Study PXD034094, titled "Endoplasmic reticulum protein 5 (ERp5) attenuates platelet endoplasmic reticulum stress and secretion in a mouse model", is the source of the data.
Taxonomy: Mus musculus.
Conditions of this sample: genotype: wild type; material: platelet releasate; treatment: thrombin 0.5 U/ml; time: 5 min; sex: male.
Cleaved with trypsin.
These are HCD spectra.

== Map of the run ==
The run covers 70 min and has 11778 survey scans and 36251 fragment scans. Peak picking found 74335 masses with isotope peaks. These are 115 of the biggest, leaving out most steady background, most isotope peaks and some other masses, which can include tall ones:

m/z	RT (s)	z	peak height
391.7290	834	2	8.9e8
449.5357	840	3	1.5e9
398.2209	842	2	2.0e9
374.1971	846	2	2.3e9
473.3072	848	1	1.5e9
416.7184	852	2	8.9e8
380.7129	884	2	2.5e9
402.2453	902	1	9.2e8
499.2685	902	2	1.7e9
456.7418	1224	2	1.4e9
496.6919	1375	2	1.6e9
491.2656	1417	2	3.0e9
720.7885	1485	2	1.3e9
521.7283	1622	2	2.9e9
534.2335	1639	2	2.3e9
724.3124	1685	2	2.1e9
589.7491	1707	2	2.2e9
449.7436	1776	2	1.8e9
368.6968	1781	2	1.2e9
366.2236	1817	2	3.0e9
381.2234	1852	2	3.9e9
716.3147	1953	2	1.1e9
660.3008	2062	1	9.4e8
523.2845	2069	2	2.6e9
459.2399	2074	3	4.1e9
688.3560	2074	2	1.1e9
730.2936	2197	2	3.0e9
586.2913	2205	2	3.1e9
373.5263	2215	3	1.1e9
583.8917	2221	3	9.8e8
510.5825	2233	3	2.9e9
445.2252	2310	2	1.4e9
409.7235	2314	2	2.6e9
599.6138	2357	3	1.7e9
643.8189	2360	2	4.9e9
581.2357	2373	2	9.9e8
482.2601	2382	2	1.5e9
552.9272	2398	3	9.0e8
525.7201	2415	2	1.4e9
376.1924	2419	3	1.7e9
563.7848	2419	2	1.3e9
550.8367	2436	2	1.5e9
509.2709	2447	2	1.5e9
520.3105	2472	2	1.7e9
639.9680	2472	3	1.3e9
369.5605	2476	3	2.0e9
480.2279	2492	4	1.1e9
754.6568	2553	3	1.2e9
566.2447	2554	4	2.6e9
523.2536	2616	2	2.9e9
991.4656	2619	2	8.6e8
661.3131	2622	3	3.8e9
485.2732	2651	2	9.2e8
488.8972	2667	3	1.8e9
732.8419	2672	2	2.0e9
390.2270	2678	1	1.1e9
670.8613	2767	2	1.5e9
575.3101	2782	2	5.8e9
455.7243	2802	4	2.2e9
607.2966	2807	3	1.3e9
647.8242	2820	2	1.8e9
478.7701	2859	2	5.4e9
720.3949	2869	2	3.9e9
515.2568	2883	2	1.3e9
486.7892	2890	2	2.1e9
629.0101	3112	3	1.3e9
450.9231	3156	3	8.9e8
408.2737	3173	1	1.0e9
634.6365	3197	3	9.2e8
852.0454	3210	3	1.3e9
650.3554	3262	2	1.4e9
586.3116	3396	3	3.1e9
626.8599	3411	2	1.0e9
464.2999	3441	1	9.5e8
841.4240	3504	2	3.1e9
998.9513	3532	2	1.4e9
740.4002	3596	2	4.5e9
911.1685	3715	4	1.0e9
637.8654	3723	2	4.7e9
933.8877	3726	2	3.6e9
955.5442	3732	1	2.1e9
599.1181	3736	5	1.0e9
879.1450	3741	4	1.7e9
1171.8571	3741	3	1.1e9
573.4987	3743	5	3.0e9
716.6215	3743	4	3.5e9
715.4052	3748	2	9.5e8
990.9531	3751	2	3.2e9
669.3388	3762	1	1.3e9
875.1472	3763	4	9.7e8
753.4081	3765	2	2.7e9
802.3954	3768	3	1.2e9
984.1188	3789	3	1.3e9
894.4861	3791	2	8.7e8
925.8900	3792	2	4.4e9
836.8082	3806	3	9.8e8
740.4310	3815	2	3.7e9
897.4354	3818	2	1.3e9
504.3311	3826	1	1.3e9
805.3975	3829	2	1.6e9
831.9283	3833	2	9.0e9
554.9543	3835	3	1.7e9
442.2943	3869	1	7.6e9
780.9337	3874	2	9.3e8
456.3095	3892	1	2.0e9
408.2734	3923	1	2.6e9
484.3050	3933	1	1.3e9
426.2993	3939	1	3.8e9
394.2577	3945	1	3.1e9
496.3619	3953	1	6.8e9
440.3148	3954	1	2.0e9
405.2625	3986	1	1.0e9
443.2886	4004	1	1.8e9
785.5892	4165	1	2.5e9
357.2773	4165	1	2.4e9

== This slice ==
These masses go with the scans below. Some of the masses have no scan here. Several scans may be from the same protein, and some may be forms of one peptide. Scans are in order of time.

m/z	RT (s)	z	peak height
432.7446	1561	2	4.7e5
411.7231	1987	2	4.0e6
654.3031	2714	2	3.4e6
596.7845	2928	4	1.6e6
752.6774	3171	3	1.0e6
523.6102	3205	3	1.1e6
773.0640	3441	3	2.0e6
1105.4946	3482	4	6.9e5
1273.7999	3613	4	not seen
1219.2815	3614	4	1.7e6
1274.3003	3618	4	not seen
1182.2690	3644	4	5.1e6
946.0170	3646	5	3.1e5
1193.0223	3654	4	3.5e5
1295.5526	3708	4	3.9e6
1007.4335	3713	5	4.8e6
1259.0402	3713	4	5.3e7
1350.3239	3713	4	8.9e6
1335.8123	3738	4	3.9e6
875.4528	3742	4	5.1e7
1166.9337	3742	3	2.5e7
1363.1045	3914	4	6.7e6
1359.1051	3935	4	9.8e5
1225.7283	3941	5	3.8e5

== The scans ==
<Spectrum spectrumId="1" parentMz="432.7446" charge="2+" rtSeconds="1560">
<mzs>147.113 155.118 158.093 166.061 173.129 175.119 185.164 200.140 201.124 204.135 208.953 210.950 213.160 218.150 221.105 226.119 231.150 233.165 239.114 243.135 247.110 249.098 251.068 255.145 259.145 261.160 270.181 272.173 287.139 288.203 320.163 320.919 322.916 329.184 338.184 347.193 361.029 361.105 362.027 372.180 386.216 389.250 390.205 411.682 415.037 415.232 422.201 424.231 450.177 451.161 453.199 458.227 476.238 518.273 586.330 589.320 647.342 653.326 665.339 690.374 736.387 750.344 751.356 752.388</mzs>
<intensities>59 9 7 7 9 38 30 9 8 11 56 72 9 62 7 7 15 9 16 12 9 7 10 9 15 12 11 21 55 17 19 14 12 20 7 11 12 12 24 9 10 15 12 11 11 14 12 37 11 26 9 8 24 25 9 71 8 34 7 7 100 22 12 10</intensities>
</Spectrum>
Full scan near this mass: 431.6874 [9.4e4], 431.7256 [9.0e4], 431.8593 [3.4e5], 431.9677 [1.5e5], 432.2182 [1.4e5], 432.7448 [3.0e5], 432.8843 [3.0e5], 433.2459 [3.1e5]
Peptide call: KFLEEAK, 0.99
Explained peaks: 147.113 -> y(1) | 200.140 -> y(2)-H2O | 201.124 -> y(2)-NH3 | 218.150 -> y(2) | 259.145 -> b(2)-NH3 | 329.184 -> y(3)-H2O | 347.193 -> y(3) | 372.180 -> internal LEE | 390.205 -> internal FLE | 424.231 -> parent-NH3^2 | 458.227 -> y(4)-H2O | 476.238 -> y(4) | 589.320 -> y(5) | 647.342 -> b(5) | 736.387 -> y(6)

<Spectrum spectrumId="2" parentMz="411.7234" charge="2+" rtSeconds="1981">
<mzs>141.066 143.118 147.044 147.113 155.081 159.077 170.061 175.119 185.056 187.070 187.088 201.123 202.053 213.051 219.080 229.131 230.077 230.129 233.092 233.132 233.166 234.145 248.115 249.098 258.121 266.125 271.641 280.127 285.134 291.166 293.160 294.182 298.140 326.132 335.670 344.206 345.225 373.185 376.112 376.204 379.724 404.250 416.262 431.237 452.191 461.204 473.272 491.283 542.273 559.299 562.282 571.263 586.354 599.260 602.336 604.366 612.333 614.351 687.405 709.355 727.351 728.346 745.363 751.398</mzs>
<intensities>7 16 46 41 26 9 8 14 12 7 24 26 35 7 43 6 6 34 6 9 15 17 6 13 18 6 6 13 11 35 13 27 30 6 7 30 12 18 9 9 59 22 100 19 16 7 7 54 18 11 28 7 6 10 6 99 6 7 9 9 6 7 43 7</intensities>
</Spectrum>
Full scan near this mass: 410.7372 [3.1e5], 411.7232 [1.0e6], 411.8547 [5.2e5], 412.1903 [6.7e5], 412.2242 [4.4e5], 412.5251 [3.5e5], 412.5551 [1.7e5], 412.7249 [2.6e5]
Peptide call: AM(ox)LSLGSK, 0.99
Explained peaks: 147.113 -> y(1) | 155.081 -> b(2)-CH4SO | 219.080 -> b(2) | 234.145 -> y(2) | 291.166 -> y(3) | 344.206 -> y(7)-CH4SO^2 | 376.204 -> y(7)^2 | 379.724 -> parent-CH4SO^2 | 404.250 -> y(4) | 473.272 -> y(5)-H2O | 491.283 -> y(5) | 586.354 -> y(6)-H2O | 604.366 -> y(6) | 612.333 -> b(7)-CH4SO | 687.405 -> y(7)-CH4SO | 751.398 -> y(7)

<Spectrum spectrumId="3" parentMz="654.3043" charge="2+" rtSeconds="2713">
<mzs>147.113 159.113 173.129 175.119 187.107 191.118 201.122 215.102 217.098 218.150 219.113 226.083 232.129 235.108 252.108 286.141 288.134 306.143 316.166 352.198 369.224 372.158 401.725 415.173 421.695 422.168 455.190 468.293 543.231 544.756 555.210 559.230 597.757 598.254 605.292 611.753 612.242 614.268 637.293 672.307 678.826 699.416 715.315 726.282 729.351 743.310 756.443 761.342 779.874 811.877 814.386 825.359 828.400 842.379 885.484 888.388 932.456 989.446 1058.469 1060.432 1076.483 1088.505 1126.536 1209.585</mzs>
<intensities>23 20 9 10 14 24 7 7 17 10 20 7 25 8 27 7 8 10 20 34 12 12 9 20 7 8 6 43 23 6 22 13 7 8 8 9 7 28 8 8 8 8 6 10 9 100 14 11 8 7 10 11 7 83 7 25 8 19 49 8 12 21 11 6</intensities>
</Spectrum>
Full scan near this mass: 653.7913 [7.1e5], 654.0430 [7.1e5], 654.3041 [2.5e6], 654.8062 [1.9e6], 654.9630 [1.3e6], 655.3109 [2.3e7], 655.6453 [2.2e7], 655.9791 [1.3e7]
Peptide call: NHYQAEVFSVN, 0.99
Explained peaks: 159.113 -> internal SV-CO | 187.107 -> internal SV | 215.102 -> y(2)-NH3 | 217.098 -> internal FS-H2O | 232.129 -> y(2) | 235.108 -> internal FS | 252.108 -> b(2) | 372.158 -> b(6)^2 | 415.173 -> b(3) | 421.695 -> b(7)^2 | 543.231 -> b(4) | 614.268 -> b(5) | 715.315 -> a(6) | 726.282 -> b(6)-NH3 | 743.310 -> b(6) | 814.386 -> a(7) | 825.359 -> b(7)-NH3 | 842.379 -> b(7) | 989.446 -> b(8) | 1058.469 -> b(9)-H2O | 1076.483 -> b(9)

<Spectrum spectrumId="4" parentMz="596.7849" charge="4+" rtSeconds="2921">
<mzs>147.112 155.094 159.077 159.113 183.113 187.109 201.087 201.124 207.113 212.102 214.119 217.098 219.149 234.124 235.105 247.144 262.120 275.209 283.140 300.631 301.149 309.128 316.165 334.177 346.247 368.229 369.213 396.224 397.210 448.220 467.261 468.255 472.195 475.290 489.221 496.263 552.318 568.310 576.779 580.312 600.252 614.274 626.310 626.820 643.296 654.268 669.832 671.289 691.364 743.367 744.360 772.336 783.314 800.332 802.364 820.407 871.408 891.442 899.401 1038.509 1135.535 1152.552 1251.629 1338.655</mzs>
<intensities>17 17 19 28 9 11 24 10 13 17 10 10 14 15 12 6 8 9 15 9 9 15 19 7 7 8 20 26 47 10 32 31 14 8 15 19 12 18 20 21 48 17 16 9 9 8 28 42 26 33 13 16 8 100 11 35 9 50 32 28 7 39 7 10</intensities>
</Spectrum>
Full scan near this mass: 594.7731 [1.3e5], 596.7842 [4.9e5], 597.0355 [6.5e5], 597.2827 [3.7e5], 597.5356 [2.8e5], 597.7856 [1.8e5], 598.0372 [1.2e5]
Peptide call: (cam)-NHYQAEVFSVNFAESEEAKK, 0.60; or NH(cam)YQAEVFSVNFAESEEAKK, 0.10
Explained peaks, assuming the first: 147.112 -> y(1) | 159.113 -> internal SV-CO | 187.109 -> internal SV | 201.087 -> internal AE | 214.119 -> internal VN | 219.149 -> internal VF-CO | 234.124 -> internal NF-CO | 247.144 -> internal VF | 262.120 -> internal NF | 275.209 -> y(2) | 283.140 -> internal SVN-H2O | 300.631 -> b(4)^2 | 301.149 -> internal SVN | 309.128 -> b(2) | 316.165 -> internal VFS-H2O | 334.177 -> internal VFS | 346.247 -> y(3) | 448.220 -> internal FSVN | 472.195 -> b(3) | 475.290 -> y(4) | 576.779 -> y(10)^2 | 600.252 -> b(4) | 626.310 -> y(11)^2 | 643.296 -> a(5) | 654.268 -> b(5)-NH3 | 669.832 -> y(12)^2 | 671.289 -> b(5) | 691.364 -> y(6) | 743.367 -> y(13)^2 | 772.336 -> a(6) | 783.314 -> b(6)-NH3 | 800.332 -> b(6) | 820.407 -> y(7) | 871.408 -> a(7) | 891.442 -> y(8) | 899.401 -> b(7) | 1038.509 -> y(9) | 1135.535 -> y(10)-NH3 | 1152.552 -> y(10) | 1251.629 -> y(11) | 1338.655 -> y(12)

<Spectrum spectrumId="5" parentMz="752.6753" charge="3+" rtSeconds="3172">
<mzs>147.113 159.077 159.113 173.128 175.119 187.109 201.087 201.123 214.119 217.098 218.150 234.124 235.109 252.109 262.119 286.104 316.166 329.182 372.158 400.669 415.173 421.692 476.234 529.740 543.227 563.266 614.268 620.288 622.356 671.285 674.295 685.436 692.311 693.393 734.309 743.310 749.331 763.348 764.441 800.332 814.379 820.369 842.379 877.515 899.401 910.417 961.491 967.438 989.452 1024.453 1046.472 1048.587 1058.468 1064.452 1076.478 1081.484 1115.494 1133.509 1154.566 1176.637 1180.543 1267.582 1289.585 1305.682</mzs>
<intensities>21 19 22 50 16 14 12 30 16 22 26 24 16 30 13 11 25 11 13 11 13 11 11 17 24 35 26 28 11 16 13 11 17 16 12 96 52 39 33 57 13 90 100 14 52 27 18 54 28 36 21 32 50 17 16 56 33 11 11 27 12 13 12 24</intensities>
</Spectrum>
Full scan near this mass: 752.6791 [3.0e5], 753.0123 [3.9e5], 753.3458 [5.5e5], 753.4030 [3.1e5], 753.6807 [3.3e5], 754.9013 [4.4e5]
Relative to scan 3, the neutral mass is about 948.41 Da heavier. Recurring here: that scan's b(4), b(5), b(6), b(6)^2, b(7), b(7)^2, b(8) and b(9). Shifted by that mass: scan 3's y(2) to 1180.543 (y(10) here).
Peptide call: NHYQAEVFSVNFAE(cam)SEEAK, 0.65
Explained peaks: 147.113 -> y(1) | 159.113 -> internal SV-CO | 187.109 -> internal SV | 201.087 -> internal AE | 201.123 -> y(2)-NH3 | 214.119 -> internal VN | 217.098 -> internal FS-H2O | 218.150 -> y(2) | 234.124 -> internal NF-CO | 235.109 -> internal FS | 252.109 -> b(2) | 262.119 -> internal NF | 329.182 -> y(3)-H2O | 372.158 -> b(6)^2 | 415.173 -> b(3) | 421.692 -> b(7)^2 | 476.234 -> y(4) | 529.740 -> b(9)-H2O^2 | 543.227 -> b(4) | 563.266 -> y(5) | 614.268 -> b(5) | 743.310 -> b(6) | 749.331 -> y(6) | 814.379 -> a(7) | 820.369 -> y(7) | 842.379 -> b(7) | 967.438 -> y(8) | 989.452 -> b(8) | 1058.468 -> b(9)-H2O | 1064.452 -> y(9)-NH3 | 1076.478 -> b(9) | 1081.484 -> y(9) | 1180.543 -> y(10) | 1267.582 -> y(11) | 1289.585 -> b(11)

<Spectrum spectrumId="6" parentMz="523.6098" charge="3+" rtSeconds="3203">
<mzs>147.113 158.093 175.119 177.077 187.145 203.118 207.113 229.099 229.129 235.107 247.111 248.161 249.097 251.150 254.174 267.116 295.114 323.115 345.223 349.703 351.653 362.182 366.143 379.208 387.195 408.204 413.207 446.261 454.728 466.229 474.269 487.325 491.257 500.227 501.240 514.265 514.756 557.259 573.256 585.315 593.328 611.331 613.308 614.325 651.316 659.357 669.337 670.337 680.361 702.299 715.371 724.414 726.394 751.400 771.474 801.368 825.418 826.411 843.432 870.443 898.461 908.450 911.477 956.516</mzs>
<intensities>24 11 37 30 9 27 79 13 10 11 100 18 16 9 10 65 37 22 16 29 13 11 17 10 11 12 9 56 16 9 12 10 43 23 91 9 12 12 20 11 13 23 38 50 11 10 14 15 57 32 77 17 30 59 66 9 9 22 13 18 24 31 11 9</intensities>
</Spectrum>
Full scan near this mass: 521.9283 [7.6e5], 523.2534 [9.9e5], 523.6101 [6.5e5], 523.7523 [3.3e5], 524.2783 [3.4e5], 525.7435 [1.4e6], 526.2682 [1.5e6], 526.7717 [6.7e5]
Peptide call: SFQHLLQTLNRPD, 0.99
Explained peaks: 207.113 -> a(2) | 235.107 -> b(2) | 379.208 -> internal QHL | 387.195 -> y(3) | 500.227 -> b(4) | 501.240 -> y(4) | 585.315 -> a(5) | 613.308 -> b(5) | 614.325 -> y(5) | 715.371 -> y(6) | 726.394 -> b(6) | 825.418 -> y(7)-H2O | 826.411 -> y(7)-NH3 | 843.432 -> y(7) | 956.516 -> y(8)

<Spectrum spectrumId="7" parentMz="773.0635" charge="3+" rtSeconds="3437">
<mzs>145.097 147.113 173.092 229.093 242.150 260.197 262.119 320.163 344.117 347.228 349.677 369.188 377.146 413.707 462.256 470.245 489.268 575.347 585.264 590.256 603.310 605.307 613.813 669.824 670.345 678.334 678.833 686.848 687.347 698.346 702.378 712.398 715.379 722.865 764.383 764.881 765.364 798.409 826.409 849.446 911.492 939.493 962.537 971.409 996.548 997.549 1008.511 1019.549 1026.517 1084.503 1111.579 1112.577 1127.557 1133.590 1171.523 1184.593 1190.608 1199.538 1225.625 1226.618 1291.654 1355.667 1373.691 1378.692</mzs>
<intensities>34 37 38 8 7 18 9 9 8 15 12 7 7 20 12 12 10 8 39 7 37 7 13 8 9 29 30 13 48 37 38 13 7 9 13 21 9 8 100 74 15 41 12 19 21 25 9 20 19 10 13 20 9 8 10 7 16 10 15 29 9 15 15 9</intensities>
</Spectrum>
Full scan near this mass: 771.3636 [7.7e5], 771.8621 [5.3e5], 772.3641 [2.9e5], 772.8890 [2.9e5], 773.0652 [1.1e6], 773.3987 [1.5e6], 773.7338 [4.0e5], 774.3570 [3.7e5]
Peptide call: RPDSELQLSTGNGLFVNNDLK, 0.99
Explained peaks: 147.113 -> y(1) | 229.093 -> internal NN | 242.150 -> internal LQ | 260.197 -> y(2) | 349.677 -> b(6)^2 | 369.188 -> b(3) | 413.707 -> b(7)^2 | 470.245 -> b(8)^2 | 489.268 -> y(4) | 585.264 -> b(5) | 603.310 -> y(5) | 669.824 -> b(13)-NH3^2 | 678.334 -> b(13)^2 | 678.833 -> b(13)^2 isotope | 698.346 -> b(6) | 702.378 -> y(6) | 798.409 -> a(7) | 826.409 -> b(7) | 849.446 -> y(7) | 911.492 -> a(8) | 939.493 -> b(8) | 962.537 -> y(8) | 1008.511 -> b(9)-H2O | 1019.549 -> y(9) | 1026.517 -> b(9) | 1127.557 -> b(10) | 1133.590 -> y(10) | 1184.593 -> b(11) | 1190.608 -> y(11) | 1291.654 -> y(12) | 1355.667 -> b(13) | 1378.692 -> y(13)

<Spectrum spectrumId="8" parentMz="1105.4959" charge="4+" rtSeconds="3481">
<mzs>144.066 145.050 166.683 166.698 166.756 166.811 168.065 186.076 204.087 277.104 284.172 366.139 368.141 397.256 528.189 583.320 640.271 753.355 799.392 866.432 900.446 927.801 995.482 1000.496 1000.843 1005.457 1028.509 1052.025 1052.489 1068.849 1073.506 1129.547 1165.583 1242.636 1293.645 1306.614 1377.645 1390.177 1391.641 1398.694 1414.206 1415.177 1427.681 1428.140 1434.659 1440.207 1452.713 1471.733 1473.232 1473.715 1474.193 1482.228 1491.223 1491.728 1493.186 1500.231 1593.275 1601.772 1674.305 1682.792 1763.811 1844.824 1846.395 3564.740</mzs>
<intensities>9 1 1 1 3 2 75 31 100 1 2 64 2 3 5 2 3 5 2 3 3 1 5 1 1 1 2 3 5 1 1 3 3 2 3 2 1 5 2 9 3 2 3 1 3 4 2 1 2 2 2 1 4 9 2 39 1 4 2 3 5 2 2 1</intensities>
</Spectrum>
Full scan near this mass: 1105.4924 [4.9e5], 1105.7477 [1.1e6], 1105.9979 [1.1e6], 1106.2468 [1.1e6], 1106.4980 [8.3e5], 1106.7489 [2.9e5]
Peptide call: GDTHTQILEGLQFN(HexNAc4Hex5)LTQTSEADIHK, 0.90
Explained peaks: 144.066 -> ox HexNAc fragment | 168.065 -> ox HexNAc-2H2O | 186.076 -> ox HexNAc-H2O | 204.087 -> ox HexNAc | 284.172 -> y(2) | 366.139 -> ox HexHexNAc | 397.256 -> y(3) | 528.189 -> ox Hex2HexNAc | 583.320 -> y(5) | 640.271 -> b(6) | 753.355 -> b(7) | 799.392 -> y(7) | 866.432 -> b(8) | 900.446 -> y(8) | 995.482 -> b(9) | 1000.496 -> Y1^3 | 1028.509 -> y(9) | 1052.489 -> b(10) | 1129.547 -> y(10) | 1165.583 -> b(11) | 1242.636 -> y(11) | 1293.645 -> b(12) | 1398.694 -> Y0^2 | 1500.231 -> Y1^2 | 1601.772 -> Y2^2 | 1682.792 -> Y3^2 | 1763.811 -> Y4^2 | 1844.824 -> Y5^2

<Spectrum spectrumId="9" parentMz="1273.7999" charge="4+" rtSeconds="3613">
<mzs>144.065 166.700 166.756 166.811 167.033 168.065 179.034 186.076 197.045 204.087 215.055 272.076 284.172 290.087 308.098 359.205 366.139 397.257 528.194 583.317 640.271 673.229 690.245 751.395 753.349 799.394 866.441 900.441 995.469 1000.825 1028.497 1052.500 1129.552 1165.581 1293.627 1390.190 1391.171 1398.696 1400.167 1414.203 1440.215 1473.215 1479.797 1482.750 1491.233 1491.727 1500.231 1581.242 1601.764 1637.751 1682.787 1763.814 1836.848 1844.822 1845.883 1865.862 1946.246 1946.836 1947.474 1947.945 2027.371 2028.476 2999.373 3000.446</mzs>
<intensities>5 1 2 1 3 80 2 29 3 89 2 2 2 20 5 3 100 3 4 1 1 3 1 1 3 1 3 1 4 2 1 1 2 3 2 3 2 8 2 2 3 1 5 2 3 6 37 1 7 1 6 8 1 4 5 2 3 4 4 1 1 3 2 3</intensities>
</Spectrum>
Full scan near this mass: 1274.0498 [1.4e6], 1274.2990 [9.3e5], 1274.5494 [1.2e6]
Peptide call: GDTHTQILEGLQFN(HexNAc5Hex6NeuGc1)LTQTSEADIHK as its M+1 isotope, 0.90
Explained peaks: 144.065 -> ox HexNAc fragment | 168.065 -> ox HexNAc-2H2O | 186.076 -> ox HexNAc-H2O | 204.087 -> ox HexNAc | 284.172 -> y(2) | 290.087 -> ox NeuGc-H2O | 308.098 -> ox NeuGc | 366.139 -> ox HexHexNAc | 397.257 -> y(3) | 528.194 -> ox Hex2HexNAc | 583.317 -> y(5) | 640.271 -> b(6) | 753.349 -> b(7) | 799.394 -> y(7) | 866.441 -> b(8) | 900.441 -> y(8) | 995.469 -> b(9) | 1028.497 -> y(9) | 1052.500 -> b(10) | 1129.552 -> y(10) | 1165.581 -> b(11) | 1293.627 -> b(12) | 1398.696 -> Y0^2 | 1500.231 -> Y1^2 | 1601.764 -> Y2^2 | 1682.787 -> Y3^2 | 1763.814 -> Y4^2 | 1844.822 -> Y5^2

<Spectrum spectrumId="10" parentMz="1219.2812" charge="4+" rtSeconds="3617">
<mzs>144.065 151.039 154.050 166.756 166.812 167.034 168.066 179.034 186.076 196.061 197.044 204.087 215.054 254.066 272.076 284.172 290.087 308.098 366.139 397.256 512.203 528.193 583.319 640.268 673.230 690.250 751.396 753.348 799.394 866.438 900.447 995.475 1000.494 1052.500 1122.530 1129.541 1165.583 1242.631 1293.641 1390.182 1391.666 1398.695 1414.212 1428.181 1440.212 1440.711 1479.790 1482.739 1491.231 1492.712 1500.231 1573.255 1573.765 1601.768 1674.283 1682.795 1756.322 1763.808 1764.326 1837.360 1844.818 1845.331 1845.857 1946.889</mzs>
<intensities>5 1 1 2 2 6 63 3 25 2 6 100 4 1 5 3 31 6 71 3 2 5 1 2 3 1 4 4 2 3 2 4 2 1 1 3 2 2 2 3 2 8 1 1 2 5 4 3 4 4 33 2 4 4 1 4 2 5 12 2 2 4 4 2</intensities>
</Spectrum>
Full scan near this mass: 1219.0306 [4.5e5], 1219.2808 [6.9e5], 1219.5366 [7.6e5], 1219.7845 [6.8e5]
Peptide call: GDTHTQILEGLQFN(HexNAc4Hex5Fuc1NeuGc1)LTQTSEADIHK as its M+2 isotope, 0.90
Explained peaks: 144.065 -> ox HexNAc fragment | 168.066 -> ox HexNAc-2H2O | 186.076 -> ox HexNAc-H2O | 204.087 -> ox HexNAc | 284.172 -> y(2) | 290.087 -> ox NeuGc-H2O | 308.098 -> ox NeuGc | 366.139 -> ox HexHexNAc | 397.256 -> y(3) | 528.193 -> ox Hex2HexNAc | 583.319 -> y(5) | 640.268 -> b(6) | 753.348 -> b(7) | 799.394 -> y(7) | 866.438 -> b(8) | 900.447 -> y(8) | 995.475 -> b(9) | 1000.494 -> Y1^3 | 1052.500 -> b(10) | 1129.541 -> y(10) | 1165.583 -> b(11) | 1242.631 -> y(11) | 1293.641 -> b(12) | 1398.695 -> Y0^2 | 1440.711 -> b(13) | 1500.231 -> Y1^2 | 1573.255 -> Y1+Fuc^2 | 1573.765 -> Y1+Fuc^2 isotope | 1601.768 -> Y2^2 | 1682.795 -> Y3^2

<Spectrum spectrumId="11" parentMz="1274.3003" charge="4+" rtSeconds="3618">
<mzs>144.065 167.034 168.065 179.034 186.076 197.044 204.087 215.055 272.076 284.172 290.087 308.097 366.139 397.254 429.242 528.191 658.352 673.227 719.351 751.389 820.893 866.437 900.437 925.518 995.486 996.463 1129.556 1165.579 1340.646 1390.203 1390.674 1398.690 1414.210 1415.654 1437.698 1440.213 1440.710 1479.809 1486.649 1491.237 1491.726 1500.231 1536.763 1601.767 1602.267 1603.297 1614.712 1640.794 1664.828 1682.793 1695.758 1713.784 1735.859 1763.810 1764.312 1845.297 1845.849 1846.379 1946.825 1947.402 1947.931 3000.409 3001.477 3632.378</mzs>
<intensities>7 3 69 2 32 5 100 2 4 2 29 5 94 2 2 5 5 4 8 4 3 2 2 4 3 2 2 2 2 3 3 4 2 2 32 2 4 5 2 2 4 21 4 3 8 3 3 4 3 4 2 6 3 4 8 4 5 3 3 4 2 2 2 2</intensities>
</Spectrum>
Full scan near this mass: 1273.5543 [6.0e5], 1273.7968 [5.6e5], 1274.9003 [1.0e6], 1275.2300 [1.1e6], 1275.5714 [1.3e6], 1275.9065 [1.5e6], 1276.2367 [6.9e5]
Peptide call: GDTHTQILEGLQFNLTQTSEADIHK with an N-glycan of about 2296 Da, composition not settled, taking the precursor as the M+2 isotope peak, 0.90
Explained peaks: 144.065 -> ox HexNAc fragment | 168.065 -> ox HexNAc-2H2O | 186.076 -> ox HexNAc-H2O | 204.087 -> ox HexNAc | 284.172 -> y(2) | 366.139 -> ox HexHexNAc | 397.254 -> y(3) | 528.191 -> ox Hex2HexNAc | 866.437 -> b(8) | 900.437 -> y(8) | 995.486 -> b(9) | 1129.556 -> y(10) | 1165.579 -> b(11) | 1398.690 -> Y0^2 | 1440.710 -> b(13) | 1500.231 -> Y1^2 | 1536.763 -> b(14)-H2O | 1601.767 -> Y2^2 | 1602.267 -> Y2^2 isotope | 1682.793 -> Y3^2 | 1763.810 -> Y4^2 | 1764.312 -> Y4^2 isotope

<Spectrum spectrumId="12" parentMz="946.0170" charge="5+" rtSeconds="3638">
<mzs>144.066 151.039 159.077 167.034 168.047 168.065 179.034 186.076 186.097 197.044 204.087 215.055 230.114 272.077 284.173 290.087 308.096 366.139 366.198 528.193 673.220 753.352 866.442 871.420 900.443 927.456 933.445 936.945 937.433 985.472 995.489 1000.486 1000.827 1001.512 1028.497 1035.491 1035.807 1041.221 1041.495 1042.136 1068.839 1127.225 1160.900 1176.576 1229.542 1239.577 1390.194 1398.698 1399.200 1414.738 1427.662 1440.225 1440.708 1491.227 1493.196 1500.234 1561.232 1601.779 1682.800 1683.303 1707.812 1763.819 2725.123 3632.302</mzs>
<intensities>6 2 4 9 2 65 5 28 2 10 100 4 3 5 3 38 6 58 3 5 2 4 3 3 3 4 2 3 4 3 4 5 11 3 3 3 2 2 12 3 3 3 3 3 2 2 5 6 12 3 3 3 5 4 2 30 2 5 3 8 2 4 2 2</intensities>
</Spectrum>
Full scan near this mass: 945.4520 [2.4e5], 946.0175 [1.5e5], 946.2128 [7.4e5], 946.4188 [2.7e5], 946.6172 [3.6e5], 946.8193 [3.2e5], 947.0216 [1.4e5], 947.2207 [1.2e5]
Peptide call: GDTHTQILEGLQFN(HexNAc4Hex5NeuGc1)LTQTSEADIHK, 0.90
Explained peaks: 144.066 -> ox HexNAc fragment | 168.065 -> ox HexNAc-2H2O | 186.076 -> ox HexNAc-H2O | 204.087 -> ox HexNAc | 230.114 -> internal TQ | 284.173 -> y(2) | 290.087 -> ox NeuGc-H2O | 308.096 -> ox NeuGc | 366.139 -> ox HexHexNAc | 528.193 -> ox Hex2HexNAc | 753.352 -> b(7) | 866.442 -> b(8) | 900.443 -> y(8) | 995.489 -> b(9) | 1000.486 -> Y1^3 | 1000.827 -> Y1^3 isotope | 1028.497 -> y(9) | 1035.491 -> b(10)-NH3 | 1398.698 -> Y0^2 | 1399.200 -> Y0^2 isotope | 1440.708 -> b(13) | 1500.234 -> Y1^2 | 1601.779 -> Y2^2 | 1682.800 -> Y3^2 | 1683.303 -> Y3^2 isotope | 1763.819 -> Y4^2

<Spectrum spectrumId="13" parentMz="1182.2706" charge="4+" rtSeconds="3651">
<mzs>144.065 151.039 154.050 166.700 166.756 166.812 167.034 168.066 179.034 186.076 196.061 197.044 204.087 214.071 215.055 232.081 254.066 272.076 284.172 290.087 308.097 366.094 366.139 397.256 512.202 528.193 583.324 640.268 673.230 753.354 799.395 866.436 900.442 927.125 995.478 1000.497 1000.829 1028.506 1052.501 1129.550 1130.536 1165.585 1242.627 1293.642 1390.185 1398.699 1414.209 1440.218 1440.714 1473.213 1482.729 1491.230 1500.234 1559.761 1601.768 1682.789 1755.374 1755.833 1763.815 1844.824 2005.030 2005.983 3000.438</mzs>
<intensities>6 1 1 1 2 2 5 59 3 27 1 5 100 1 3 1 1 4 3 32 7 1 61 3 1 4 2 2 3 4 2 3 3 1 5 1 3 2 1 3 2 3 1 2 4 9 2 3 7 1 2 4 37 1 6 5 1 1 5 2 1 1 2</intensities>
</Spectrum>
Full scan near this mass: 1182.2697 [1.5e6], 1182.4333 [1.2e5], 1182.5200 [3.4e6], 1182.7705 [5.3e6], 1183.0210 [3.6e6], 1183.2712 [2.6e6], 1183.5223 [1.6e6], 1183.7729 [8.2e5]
Peptide call: GDTHTQILEGLQFNLTQTSEADIHK carrying about 1930 Da of N-glycan of unsettled composition, 0.90
Explained peaks: 144.065 -> ox HexNAc fragment | 168.066 -> ox HexNAc-2H2O | 186.076 -> ox HexNAc-H2O | 204.087 -> ox HexNAc | 284.172 -> y(2) | 290.087 -> ox NeuGc-H2O | 308.097 -> ox NeuGc | 366.139 -> ox HexHexNAc | 397.256 -> y(3) | 528.193 -> ox Hex2HexNAc | 583.324 -> y(5) | 640.268 -> b(6) | 753.354 -> b(7) | 799.395 -> y(7) | 866.436 -> b(8) | 900.442 -> y(8) | 995.478 -> b(9) | 1000.497 -> Y1^3 | 1000.829 -> Y1^3 isotope | 1028.506 -> y(9) | 1052.501 -> b(10) | 1129.550 -> y(10) | 1165.585 -> b(11) | 1242.627 -> y(11) | 1293.642 -> b(12) | 1398.699 -> Y0^2 | 1440.714 -> b(13) | 1500.234 -> Y1^2 | 1601.768 -> Y2^2 | 1682.789 -> Y3^2 | 1763.815 -> Y4^2

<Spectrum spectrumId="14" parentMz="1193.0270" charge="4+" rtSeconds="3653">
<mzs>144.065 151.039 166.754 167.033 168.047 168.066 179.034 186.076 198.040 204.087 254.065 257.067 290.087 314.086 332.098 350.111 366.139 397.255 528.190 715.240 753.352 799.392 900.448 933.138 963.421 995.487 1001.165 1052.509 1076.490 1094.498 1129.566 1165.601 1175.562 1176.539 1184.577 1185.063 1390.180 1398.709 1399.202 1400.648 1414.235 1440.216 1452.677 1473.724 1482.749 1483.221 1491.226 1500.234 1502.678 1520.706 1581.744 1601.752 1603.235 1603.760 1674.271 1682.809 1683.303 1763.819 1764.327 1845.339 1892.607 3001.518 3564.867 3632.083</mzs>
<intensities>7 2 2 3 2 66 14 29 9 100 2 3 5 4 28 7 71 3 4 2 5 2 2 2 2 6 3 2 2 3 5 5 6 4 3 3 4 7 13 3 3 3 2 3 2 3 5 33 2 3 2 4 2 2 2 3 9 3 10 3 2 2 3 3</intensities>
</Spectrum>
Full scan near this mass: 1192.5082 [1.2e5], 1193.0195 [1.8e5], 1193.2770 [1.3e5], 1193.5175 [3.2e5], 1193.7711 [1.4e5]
Peptide call: GDTHTQILEGLQFNLTQTSEADIHK, glycosylated (about 1972 Da of glycan, composition uncertain), taking the precursor as the M+1 isotope peak, 0.90
Explained peaks: 144.065 -> ox HexNAc fragment | 168.066 -> ox HexNAc-2H2O | 186.076 -> ox HexNAc-H2O | 204.087 -> ox HexNAc | 366.139 -> ox HexHexNAc | 397.255 -> y(3) | 528.190 -> ox Hex2HexNAc | 753.352 -> b(7) | 799.392 -> y(7) | 900.448 -> y(8) | 995.487 -> b(9) | 1052.509 -> b(10) | 1129.566 -> y(10) | 1165.601 -> b(11) | 1398.709 -> Y0^2 | 1399.202 -> Y0^2 isotope | 1500.234 -> Y1^2 | 1601.752 -> Y2^2 | 1682.809 -> Y3^2 | 1683.303 -> Y3^2 isotope | 1763.819 -> Y4^2 | 1764.327 -> Y4^2 isotope

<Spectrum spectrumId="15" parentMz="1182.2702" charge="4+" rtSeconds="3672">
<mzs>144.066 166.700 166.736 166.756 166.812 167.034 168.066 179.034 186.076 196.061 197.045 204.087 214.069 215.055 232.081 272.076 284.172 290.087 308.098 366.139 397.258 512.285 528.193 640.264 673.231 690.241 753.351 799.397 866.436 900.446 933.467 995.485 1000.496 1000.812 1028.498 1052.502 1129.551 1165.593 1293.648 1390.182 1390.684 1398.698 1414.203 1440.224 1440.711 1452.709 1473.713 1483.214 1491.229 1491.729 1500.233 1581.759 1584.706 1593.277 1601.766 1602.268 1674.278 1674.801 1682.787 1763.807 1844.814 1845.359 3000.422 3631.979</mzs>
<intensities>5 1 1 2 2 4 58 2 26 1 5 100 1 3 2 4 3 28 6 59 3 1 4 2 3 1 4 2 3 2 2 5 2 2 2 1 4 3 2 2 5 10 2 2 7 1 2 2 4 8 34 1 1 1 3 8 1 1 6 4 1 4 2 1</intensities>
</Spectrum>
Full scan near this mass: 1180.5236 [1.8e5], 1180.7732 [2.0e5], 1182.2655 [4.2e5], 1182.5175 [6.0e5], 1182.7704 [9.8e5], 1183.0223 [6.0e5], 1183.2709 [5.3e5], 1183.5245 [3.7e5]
Peptide call: GDTHTQILEGLQFN(HexNAc4Hex5NeuGc1)LTQTSEADIHK, 0.90
Explained peaks: 144.066 -> ox HexNAc fragment | 168.066 -> ox HexNAc-2H2O | 186.076 -> ox HexNAc-H2O | 204.087 -> ox HexNAc | 284.172 -> y(2) | 290.087 -> ox NeuGc-H2O | 308.098 -> ox NeuGc | 366.139 -> ox HexHexNAc | 397.258 -> y(3) | 512.285 -> y(4) | 528.193 -> ox Hex2HexNAc | 640.264 -> b(6) | 753.351 -> b(7) | 799.397 -> y(7) | 866.436 -> b(8) | 900.446 -> y(8) | 995.485 -> b(9) | 1000.496 -> Y1^3 | 1028.498 -> y(9) | 1052.502 -> b(10) | 1129.551 -> y(10) | 1165.593 -> b(11) | 1293.648 -> b(12) | 1398.698 -> Y0^2 | 1440.711 -> b(13) | 1500.233 -> Y1^2 | 1601.766 -> Y2^2 | 1602.268 -> Y2^2 isotope | 1682.787 -> Y3^2 | 1763.807 -> Y4^2

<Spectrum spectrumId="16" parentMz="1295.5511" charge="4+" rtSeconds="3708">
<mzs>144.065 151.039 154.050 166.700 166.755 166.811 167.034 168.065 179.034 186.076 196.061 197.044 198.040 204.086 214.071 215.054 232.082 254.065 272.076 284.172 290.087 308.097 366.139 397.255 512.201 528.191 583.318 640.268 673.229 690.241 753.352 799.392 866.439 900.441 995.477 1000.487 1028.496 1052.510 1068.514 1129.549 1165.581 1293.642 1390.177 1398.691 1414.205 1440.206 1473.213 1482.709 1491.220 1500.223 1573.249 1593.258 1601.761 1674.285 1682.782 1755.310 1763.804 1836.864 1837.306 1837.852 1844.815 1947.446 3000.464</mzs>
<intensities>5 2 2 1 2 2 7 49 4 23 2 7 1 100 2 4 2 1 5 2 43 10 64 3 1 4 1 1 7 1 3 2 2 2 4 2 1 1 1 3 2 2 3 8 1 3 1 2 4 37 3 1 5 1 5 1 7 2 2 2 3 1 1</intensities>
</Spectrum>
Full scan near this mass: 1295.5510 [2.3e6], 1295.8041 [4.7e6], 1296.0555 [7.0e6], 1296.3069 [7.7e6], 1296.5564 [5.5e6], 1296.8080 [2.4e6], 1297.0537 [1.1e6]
Peptide call: GDTHTQILEGLQFN(HexNAc4Hex5Fuc1NeuGc2)LTQTSEADIHK, 0.90
Explained peaks: 144.065 -> ox HexNAc fragment | 168.065 -> ox HexNAc-2H2O | 186.076 -> ox HexNAc-H2O | 204.086 -> ox HexNAc | 284.172 -> y(2) | 290.087 -> ox NeuGc-H2O | 308.097 -> ox NeuGc | 366.139 -> ox HexHexNAc | 397.255 -> y(3) | 512.201 -> ox HexHexNAcFuc | 528.191 -> ox Hex2HexNAc | 583.318 -> y(5) | 640.268 -> b(6) | 753.352 -> b(7) | 799.392 -> y(7) | 866.439 -> b(8) | 900.441 -> y(8) | 995.477 -> b(9) | 1000.487 -> Y1^3 | 1028.496 -> y(9) | 1052.510 -> b(10) | 1129.549 -> y(10) | 1165.581 -> b(11) | 1293.642 -> b(12) | 1398.691 -> Y0^2 | 1500.223 -> Y1^2 | 1573.249 -> Y1+Fuc^2 | 1601.761 -> Y2^2 | 1682.782 -> Y3^2

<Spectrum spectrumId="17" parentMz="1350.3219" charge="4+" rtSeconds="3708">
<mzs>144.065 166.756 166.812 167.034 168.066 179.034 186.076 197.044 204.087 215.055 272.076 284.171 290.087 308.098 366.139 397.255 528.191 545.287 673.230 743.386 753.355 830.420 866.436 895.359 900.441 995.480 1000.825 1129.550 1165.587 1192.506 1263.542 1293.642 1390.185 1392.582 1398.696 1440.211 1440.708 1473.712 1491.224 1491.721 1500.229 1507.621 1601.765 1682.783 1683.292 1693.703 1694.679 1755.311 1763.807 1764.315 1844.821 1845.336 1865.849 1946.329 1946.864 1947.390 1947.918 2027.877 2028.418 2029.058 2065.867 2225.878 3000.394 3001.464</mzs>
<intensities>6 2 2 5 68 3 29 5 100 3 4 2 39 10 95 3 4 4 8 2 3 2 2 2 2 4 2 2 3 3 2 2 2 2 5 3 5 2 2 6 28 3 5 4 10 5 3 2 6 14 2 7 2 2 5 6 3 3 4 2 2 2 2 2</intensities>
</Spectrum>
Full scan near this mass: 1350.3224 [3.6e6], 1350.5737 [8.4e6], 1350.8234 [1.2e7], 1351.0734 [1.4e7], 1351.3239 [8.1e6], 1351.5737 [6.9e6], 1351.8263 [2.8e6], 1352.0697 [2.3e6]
Peptide call: GDTHTQILEGLQFN(HexNAc5Hex6NeuGc2)LTQTSEADIHK, 0.90
Explained peaks: 144.065 -> ox HexNAc fragment | 168.066 -> ox HexNAc-2H2O | 186.076 -> ox HexNAc-H2O | 204.087 -> ox HexNAc | 284.171 -> y(2) | 290.087 -> ox NeuGc-H2O | 308.098 -> ox NeuGc | 366.139 -> ox HexHexNAc | 397.255 -> y(3) | 528.191 -> ox Hex2HexNAc | 753.355 -> b(7) | 866.436 -> b(8) | 900.441 -> y(8) | 995.480 -> b(9) | 1129.550 -> y(10) | 1165.587 -> b(11) | 1293.642 -> b(12) | 1398.696 -> Y0^2 | 1440.708 -> b(13) | 1500.229 -> Y1^2 | 1601.765 -> Y2^2 | 1682.783 -> Y3^2 | 1683.292 -> Y3^2 isotope

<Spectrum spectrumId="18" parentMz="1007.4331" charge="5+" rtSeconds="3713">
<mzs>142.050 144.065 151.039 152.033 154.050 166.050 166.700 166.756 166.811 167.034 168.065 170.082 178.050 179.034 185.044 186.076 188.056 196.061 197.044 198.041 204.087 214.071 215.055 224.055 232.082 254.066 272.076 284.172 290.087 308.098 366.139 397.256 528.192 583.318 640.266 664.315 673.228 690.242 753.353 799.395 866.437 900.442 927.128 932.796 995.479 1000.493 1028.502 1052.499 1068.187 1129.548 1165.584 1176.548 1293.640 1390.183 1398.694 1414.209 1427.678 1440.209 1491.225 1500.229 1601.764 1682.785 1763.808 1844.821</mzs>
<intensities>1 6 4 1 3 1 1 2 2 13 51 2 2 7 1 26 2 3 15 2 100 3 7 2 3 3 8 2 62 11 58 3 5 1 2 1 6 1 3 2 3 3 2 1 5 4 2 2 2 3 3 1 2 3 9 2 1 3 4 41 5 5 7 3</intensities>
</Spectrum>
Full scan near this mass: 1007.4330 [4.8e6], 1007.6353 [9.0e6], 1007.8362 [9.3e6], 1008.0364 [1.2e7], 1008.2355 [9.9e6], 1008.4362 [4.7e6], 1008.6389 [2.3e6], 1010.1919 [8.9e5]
Peptide call: GDTHTQILEGLQFN(HexNAc4Hex5NeuGc2)LTQTSEADIHK, 0.90
Explained peaks: 144.065 -> ox HexNAc fragment | 168.065 -> ox HexNAc-2H2O | 186.076 -> ox HexNAc-H2O | 204.087 -> ox HexNAc | 284.172 -> y(2) | 290.087 -> ox NeuGc-H2O | 308.098 -> ox NeuGc | 366.139 -> ox HexHexNAc | 397.256 -> y(3) | 528.192 -> ox Hex2HexNAc | 583.318 -> y(5) | 640.266 -> b(6) | 753.353 -> b(7) | 799.395 -> y(7) | 866.437 -> b(8) | 900.442 -> y(8) | 932.796 -> Y0^3 | 995.479 -> b(9) | 1000.493 -> Y1^3 | 1028.502 -> y(9) | 1052.499 -> b(10) | 1068.187 -> Y2^3 | 1129.548 -> y(10) | 1165.584 -> b(11) | 1293.640 -> b(12) | 1398.694 -> Y0^2 | 1500.229 -> Y1^2 | 1601.764 -> Y2^2 | 1682.785 -> Y3^2

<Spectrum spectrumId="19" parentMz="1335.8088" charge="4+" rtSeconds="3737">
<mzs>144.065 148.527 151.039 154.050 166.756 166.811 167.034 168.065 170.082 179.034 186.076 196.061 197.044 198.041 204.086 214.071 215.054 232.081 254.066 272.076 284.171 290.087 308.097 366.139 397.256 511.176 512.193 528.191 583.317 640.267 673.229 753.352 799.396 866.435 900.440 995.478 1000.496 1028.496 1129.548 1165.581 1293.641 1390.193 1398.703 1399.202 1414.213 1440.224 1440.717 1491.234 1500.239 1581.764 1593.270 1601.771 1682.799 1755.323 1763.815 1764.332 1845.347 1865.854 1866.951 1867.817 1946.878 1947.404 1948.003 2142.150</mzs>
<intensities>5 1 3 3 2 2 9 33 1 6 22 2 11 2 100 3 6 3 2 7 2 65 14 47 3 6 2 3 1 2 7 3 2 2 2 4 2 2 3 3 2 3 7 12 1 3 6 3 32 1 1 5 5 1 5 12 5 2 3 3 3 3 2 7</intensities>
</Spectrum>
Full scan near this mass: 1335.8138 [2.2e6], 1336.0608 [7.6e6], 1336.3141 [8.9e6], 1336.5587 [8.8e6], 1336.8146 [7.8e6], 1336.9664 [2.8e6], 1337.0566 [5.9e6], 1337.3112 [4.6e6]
Peptide call: GDTHTQILEGLQFNLTQTSEADIHK, glycosylated (about 2544 Da of glycan, composition uncertain), 0.90
Explained peaks: 144.065 -> ox HexNAc fragment | 168.065 -> ox HexNAc-2H2O | 186.076 -> ox HexNAc-H2O | 204.086 -> ox HexNAc | 284.171 -> y(2) | 290.087 -> ox NeuGc-H2O | 308.097 -> ox NeuGc | 366.139 -> ox HexHexNAc | 397.256 -> y(3) | 528.191 -> ox Hex2HexNAc | 583.317 -> y(5) | 640.267 -> b(6) | 753.352 -> b(7) | 799.396 -> y(7) | 866.435 -> b(8) | 900.440 -> y(8) | 995.478 -> b(9) | 1000.496 -> Y1^3 | 1028.496 -> y(9) | 1129.548 -> y(10) | 1165.581 -> b(11) | 1293.641 -> b(12) | 1398.703 -> Y0^2 | 1399.202 -> Y0^2 isotope | 1440.717 -> b(13) | 1500.239 -> Y1^2 | 1601.771 -> Y2^2 | 1682.799 -> Y3^2 | 1763.815 -> Y4^2 | 1764.332 -> Y4^2 isotope

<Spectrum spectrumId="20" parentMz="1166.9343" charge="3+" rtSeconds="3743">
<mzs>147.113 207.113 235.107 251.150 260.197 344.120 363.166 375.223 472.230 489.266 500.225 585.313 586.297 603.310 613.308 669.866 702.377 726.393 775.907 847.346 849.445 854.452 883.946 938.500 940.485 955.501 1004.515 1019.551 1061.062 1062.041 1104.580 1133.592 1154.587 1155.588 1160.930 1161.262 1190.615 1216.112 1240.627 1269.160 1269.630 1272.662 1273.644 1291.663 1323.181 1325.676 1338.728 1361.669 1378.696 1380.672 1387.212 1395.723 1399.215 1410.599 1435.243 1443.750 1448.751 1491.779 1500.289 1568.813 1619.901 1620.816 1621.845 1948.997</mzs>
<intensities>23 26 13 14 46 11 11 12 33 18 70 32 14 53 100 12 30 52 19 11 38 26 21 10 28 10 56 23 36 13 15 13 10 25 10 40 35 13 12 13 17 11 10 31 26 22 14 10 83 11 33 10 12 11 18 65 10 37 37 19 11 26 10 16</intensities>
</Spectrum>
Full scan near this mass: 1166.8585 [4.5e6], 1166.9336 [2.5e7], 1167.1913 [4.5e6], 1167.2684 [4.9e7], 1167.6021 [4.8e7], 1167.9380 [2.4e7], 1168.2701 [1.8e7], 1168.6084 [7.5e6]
Relative to scan 7, this peptide measures about 1181.61 Da heavier. The peaks in common include that scan's y(5), y(6), y(7), y(9), y(10), y(11), y(12) and y(13). Moved by the same mass, divided by the ion's charge: that scan's b(6)^2 to 940.485 (b(16)^2 here), b(7)^2 to 1004.515 (b(17)^2 here), b(8)^2 to 1061.062 (b(18)^2 here).
Peptide call: SFQHLLQTLNRPDSELQLSTGNGLFVNNDLK, 0.99
Explained peaks: 147.113 -> y(1) | 207.113 -> a(2) | 235.107 -> b(2) | 251.150 -> internal HL | 260.197 -> y(2) | 344.120 -> internal NND | 363.166 -> b(3) | 375.223 -> y(3) | 472.230 -> a(4) | 489.266 -> y(4) | 500.225 -> b(4) | 585.313 -> a(5) | 603.310 -> y(5) | 613.308 -> b(5) | 669.866 -> b(11)^2 | 702.377 -> y(6) | 726.393 -> b(6) | 775.907 -> b(13)^2 | 849.445 -> y(7) | 854.452 -> b(7) | 883.946 -> b(15)^2 | 940.485 -> b(16)^2 | 955.501 -> b(8) | 1004.515 -> b(17)^2 | 1019.551 -> y(9) | 1061.062 -> b(18)^2 | 1104.580 -> b(19)^2 | 1133.592 -> y(10) | 1160.930 -> parent-H2O^3 | 1161.262 -> parent-NH3^3 | 1190.615 -> y(11) | 1216.112 -> y(22)^2 | 1240.627 -> b(22)^2 | 1272.662 -> y(23)^2 | 1273.644 -> y(12)-H2O | 1291.663 -> y(12) | 1323.181 -> y(24)^2 | 1325.676 -> b(24)^2 | 1338.728 -> b(11) | 1361.669 -> y(13)-NH3 | 1378.696 -> y(13) | 1387.212 -> y(25)^2 | 1399.215 -> b(25)^2 | 1435.243 -> y(26)-NH3^2 | 1443.750 -> y(26)^2 | 1448.751 -> b(26)^2 | 1491.779 -> y(14) | 1500.289 -> y(27)^2 | 1568.813 -> y(28)^2 | 1620.816 -> b(14)-NH3 | 1948.997 -> y(18)

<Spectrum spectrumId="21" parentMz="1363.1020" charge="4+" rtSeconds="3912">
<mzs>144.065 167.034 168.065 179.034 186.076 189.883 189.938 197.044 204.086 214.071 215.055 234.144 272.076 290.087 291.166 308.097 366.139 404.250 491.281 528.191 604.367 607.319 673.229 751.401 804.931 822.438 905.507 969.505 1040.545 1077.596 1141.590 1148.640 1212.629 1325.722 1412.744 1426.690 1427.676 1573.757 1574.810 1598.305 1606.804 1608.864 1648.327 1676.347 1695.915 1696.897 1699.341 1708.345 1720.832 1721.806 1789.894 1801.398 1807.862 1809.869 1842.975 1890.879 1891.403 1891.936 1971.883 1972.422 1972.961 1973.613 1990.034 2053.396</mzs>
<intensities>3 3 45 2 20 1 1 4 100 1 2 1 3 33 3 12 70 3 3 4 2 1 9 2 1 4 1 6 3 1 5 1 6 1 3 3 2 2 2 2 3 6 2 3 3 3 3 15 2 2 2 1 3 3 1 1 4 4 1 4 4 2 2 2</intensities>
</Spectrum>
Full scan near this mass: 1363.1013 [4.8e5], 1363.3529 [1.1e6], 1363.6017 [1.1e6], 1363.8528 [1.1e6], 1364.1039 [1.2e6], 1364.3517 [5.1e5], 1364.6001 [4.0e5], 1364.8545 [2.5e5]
Peptide call: ELVHQSN(HexNAc4Hex5NeuGc2)TSNIFFSPVSIATAFAM(ox)LSLGSK, 0.90
Explained peaks: 144.065 -> ox HexNAc fragment | 168.065 -> ox HexNAc-2H2O | 186.076 -> ox HexNAc-H2O | 204.086 -> ox HexNAc | 234.144 -> y(2) | 290.087 -> ox NeuGc-H2O | 291.166 -> y(3) | 308.097 -> ox NeuGc | 366.139 -> ox HexHexNAc | 404.250 -> y(4) | 491.281 -> y(5) | 528.191 -> ox Hex2HexNAc | 604.367 -> y(6) | 607.319 -> b(5) | 751.401 -> y(7) | 804.931 -> y(16)^2 | 822.438 -> y(8) | 905.507 -> y(9)-CH4SO | 969.505 -> y(9) | 1040.545 -> y(10) | 1077.596 -> y(11)-CH4SO | 1141.590 -> y(11) | 1212.629 -> y(12) | 1325.722 -> y(13) | 1412.744 -> y(14) | 1606.804 -> Y0^2 | 1608.864 -> y(16) | 1708.345 -> Y1^2 | 1842.975 -> y(18) | 1990.034 -> y(19)

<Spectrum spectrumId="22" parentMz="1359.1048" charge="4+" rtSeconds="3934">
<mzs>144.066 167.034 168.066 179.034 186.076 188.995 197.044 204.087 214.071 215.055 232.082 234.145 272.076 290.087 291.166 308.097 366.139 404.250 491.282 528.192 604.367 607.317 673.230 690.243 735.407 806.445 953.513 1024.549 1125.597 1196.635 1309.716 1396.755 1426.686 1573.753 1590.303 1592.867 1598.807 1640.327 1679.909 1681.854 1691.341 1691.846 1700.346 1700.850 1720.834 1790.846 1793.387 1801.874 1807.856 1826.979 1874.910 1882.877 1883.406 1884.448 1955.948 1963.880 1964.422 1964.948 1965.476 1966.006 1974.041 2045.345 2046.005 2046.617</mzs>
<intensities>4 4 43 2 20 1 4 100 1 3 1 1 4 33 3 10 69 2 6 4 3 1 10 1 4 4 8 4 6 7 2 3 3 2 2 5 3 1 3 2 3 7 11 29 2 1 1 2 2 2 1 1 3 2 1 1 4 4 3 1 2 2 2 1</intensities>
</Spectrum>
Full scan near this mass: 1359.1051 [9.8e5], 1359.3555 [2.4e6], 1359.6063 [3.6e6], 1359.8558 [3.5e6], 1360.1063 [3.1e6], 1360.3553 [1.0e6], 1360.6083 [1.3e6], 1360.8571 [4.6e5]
Peptide call: none found

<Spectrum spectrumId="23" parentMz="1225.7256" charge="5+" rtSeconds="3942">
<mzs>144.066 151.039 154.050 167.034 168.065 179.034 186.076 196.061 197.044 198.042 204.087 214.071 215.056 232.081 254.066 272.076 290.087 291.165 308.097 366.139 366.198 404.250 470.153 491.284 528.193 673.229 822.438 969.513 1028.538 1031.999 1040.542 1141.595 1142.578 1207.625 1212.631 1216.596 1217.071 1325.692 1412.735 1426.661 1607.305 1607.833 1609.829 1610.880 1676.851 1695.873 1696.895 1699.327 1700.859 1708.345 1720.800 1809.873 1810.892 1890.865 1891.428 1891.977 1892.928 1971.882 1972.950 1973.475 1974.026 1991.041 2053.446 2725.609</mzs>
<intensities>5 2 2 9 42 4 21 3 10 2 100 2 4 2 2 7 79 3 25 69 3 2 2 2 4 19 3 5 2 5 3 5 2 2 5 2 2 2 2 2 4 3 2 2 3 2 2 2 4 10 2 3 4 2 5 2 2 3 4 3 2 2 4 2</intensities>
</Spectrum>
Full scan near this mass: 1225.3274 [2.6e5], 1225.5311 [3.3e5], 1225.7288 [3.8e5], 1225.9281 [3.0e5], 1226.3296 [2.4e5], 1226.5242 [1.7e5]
Peptide call: ELVHQSNTSNIFFSPVSIATAFAM(ox)LSLGSK plus an N-glycan near 2910 Da; its composition is open, taking the precursor as the M+2 isotope peak, 0.90
Explained peaks: 144.066 -> ox HexNAc fragment | 168.065 -> ox HexNAc-2H2O | 186.076 -> ox HexNAc-H2O | 204.087 -> ox HexNAc | 290.087 -> ox NeuGc-H2O | 291.165 -> y(3) | 308.097 -> ox NeuGc | 366.139 -> ox HexHexNAc | 404.250 -> y(4) | 491.284 -> y(5) | 528.193 -> ox Hex2HexNAc | 822.438 -> y(8) | 969.513 -> y(9) | 1028.538 -> y(29)^3 | 1040.542 -> y(10) | 1141.595 -> y(11) | 1212.631 -> y(12) | 1325.692 -> y(13) | 1412.735 -> y(14) | 1695.873 -> y(17) | 1708.345 -> Y1^2 | 1809.873 -> Y2^2

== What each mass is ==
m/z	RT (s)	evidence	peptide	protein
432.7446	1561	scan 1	KFLEEAK	Serpina1d (or a close relative)
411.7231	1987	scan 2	AM(ox)LSLGSK	Serpina1d (or a close relative)
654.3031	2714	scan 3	NHYQAEVFSVN	Serpina1d (or a close relative)
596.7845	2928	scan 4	(cam)-NHYQAEVFSVNFAESEEAKK (uncertain)	Serpina1d (or a close relative), if the peptide is right
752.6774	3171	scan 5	NHYQAEVFSVNFAE(cam)SEEAK (uncertain)	Serpina1d (or a close relative), if the peptide is right
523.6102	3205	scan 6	SFQHLLQTLNRPD	Serpina1d (or a close relative)
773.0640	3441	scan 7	RPDSELQLSTGNGLFVNNDLK	Serpina1d (or a close relative)
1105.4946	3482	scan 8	GDTHTQILEGLQFN(HexNAc4Hex5)LTQTSEADIHK	Serpina1d (or a close relative)
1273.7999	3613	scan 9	GDTHTQILEGLQFN(HexNAc5Hex6NeuGc1)LTQTSEADIHK as its M+1 isotope	Serpina1d (or a close relative)
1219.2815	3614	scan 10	GDTHTQILEGLQFN(HexNAc4Hex5Fuc1NeuGc1)LTQTSEADIHK as its M+2 isotope	Serpina1d (or a close relative)
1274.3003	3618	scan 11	GDTHTQILEGLQFNLTQTSEADIHK with an N-glycan of about 2296 Da, composition not settled, taking the precursor as the M+2 isotope peak	Serpina1d (or a close relative)
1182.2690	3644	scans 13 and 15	GDTHTQILEGLQFNLTQTSEADIHK carrying about 1930 Da of N-glycan of unsettled composition	Serpina1d (or a close relative)
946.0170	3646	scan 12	GDTHTQILEGLQFN(HexNAc4Hex5NeuGc1)LTQTSEADIHK	Serpina1d (or a close relative)
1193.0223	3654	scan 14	GDTHTQILEGLQFNLTQTSEADIHK carrying about 1972 Da of N-glycan of unsettled composition, taking the precursor as the M+1 isotope peak	Serpina1d (or a close relative)
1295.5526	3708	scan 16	GDTHTQILEGLQFN(HexNAc4Hex5Fuc1NeuGc2)LTQTSEADIHK	Serpina1d (or a close relative)
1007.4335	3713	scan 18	GDTHTQILEGLQFN(HexNAc4Hex5NeuGc2)LTQTSEADIHK	Serpina1d (or a close relative)
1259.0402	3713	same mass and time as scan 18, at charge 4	GDTHTQILEGLQFN(HexNAc4Hex5NeuGc2)LTQTSEADIHK	Serpina1d (or a close relative)
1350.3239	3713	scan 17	GDTHTQILEGLQFN(HexNAc5Hex6NeuGc2)LTQTSEADIHK	Serpina1d (or a close relative)
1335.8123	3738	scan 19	GDTHTQILEGLQFNLTQTSEADIHK carrying about 2544 Da of N-glycan of unsettled composition	Serpina1d (or a close relative)
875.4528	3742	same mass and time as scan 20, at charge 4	SFQHLLQTLNRPDSELQLSTGNGLFVNNDLK	Serpina1d (or a close relative)
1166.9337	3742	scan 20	SFQHLLQTLNRPDSELQLSTGNGLFVNNDLK	Serpina1d (or a close relative)
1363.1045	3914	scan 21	ELVHQSN(HexNAc4Hex5NeuGc2)TSNIFFSPVSIATAFAM(ox)LSLGSK	Serpina1d (or a close relative)
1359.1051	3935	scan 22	unknown	-
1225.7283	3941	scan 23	ELVHQSNTSNIFFSPVSIATAFAM(ox)LSLGSK, glycosylated (about 2910 Da of glycan, composition uncertain), taking the precursor as the M+2 isotope peak	Serpina1d (or a close relative)

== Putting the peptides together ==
- Scans 1, 2, 3, 6, 7, 8, 9, 10, 11, 12, 13, 14, 15, 16, 17, 18, 19, 20, 21 and 23: 8 peptides of Alpha-1-antitrypsin 1-4 (Serpina1d, Q00897). These scans cover residues 58-143 and 147-164 of its 413 residues. Each could also come from a close relative. Scans 4 and 5 may belong here too.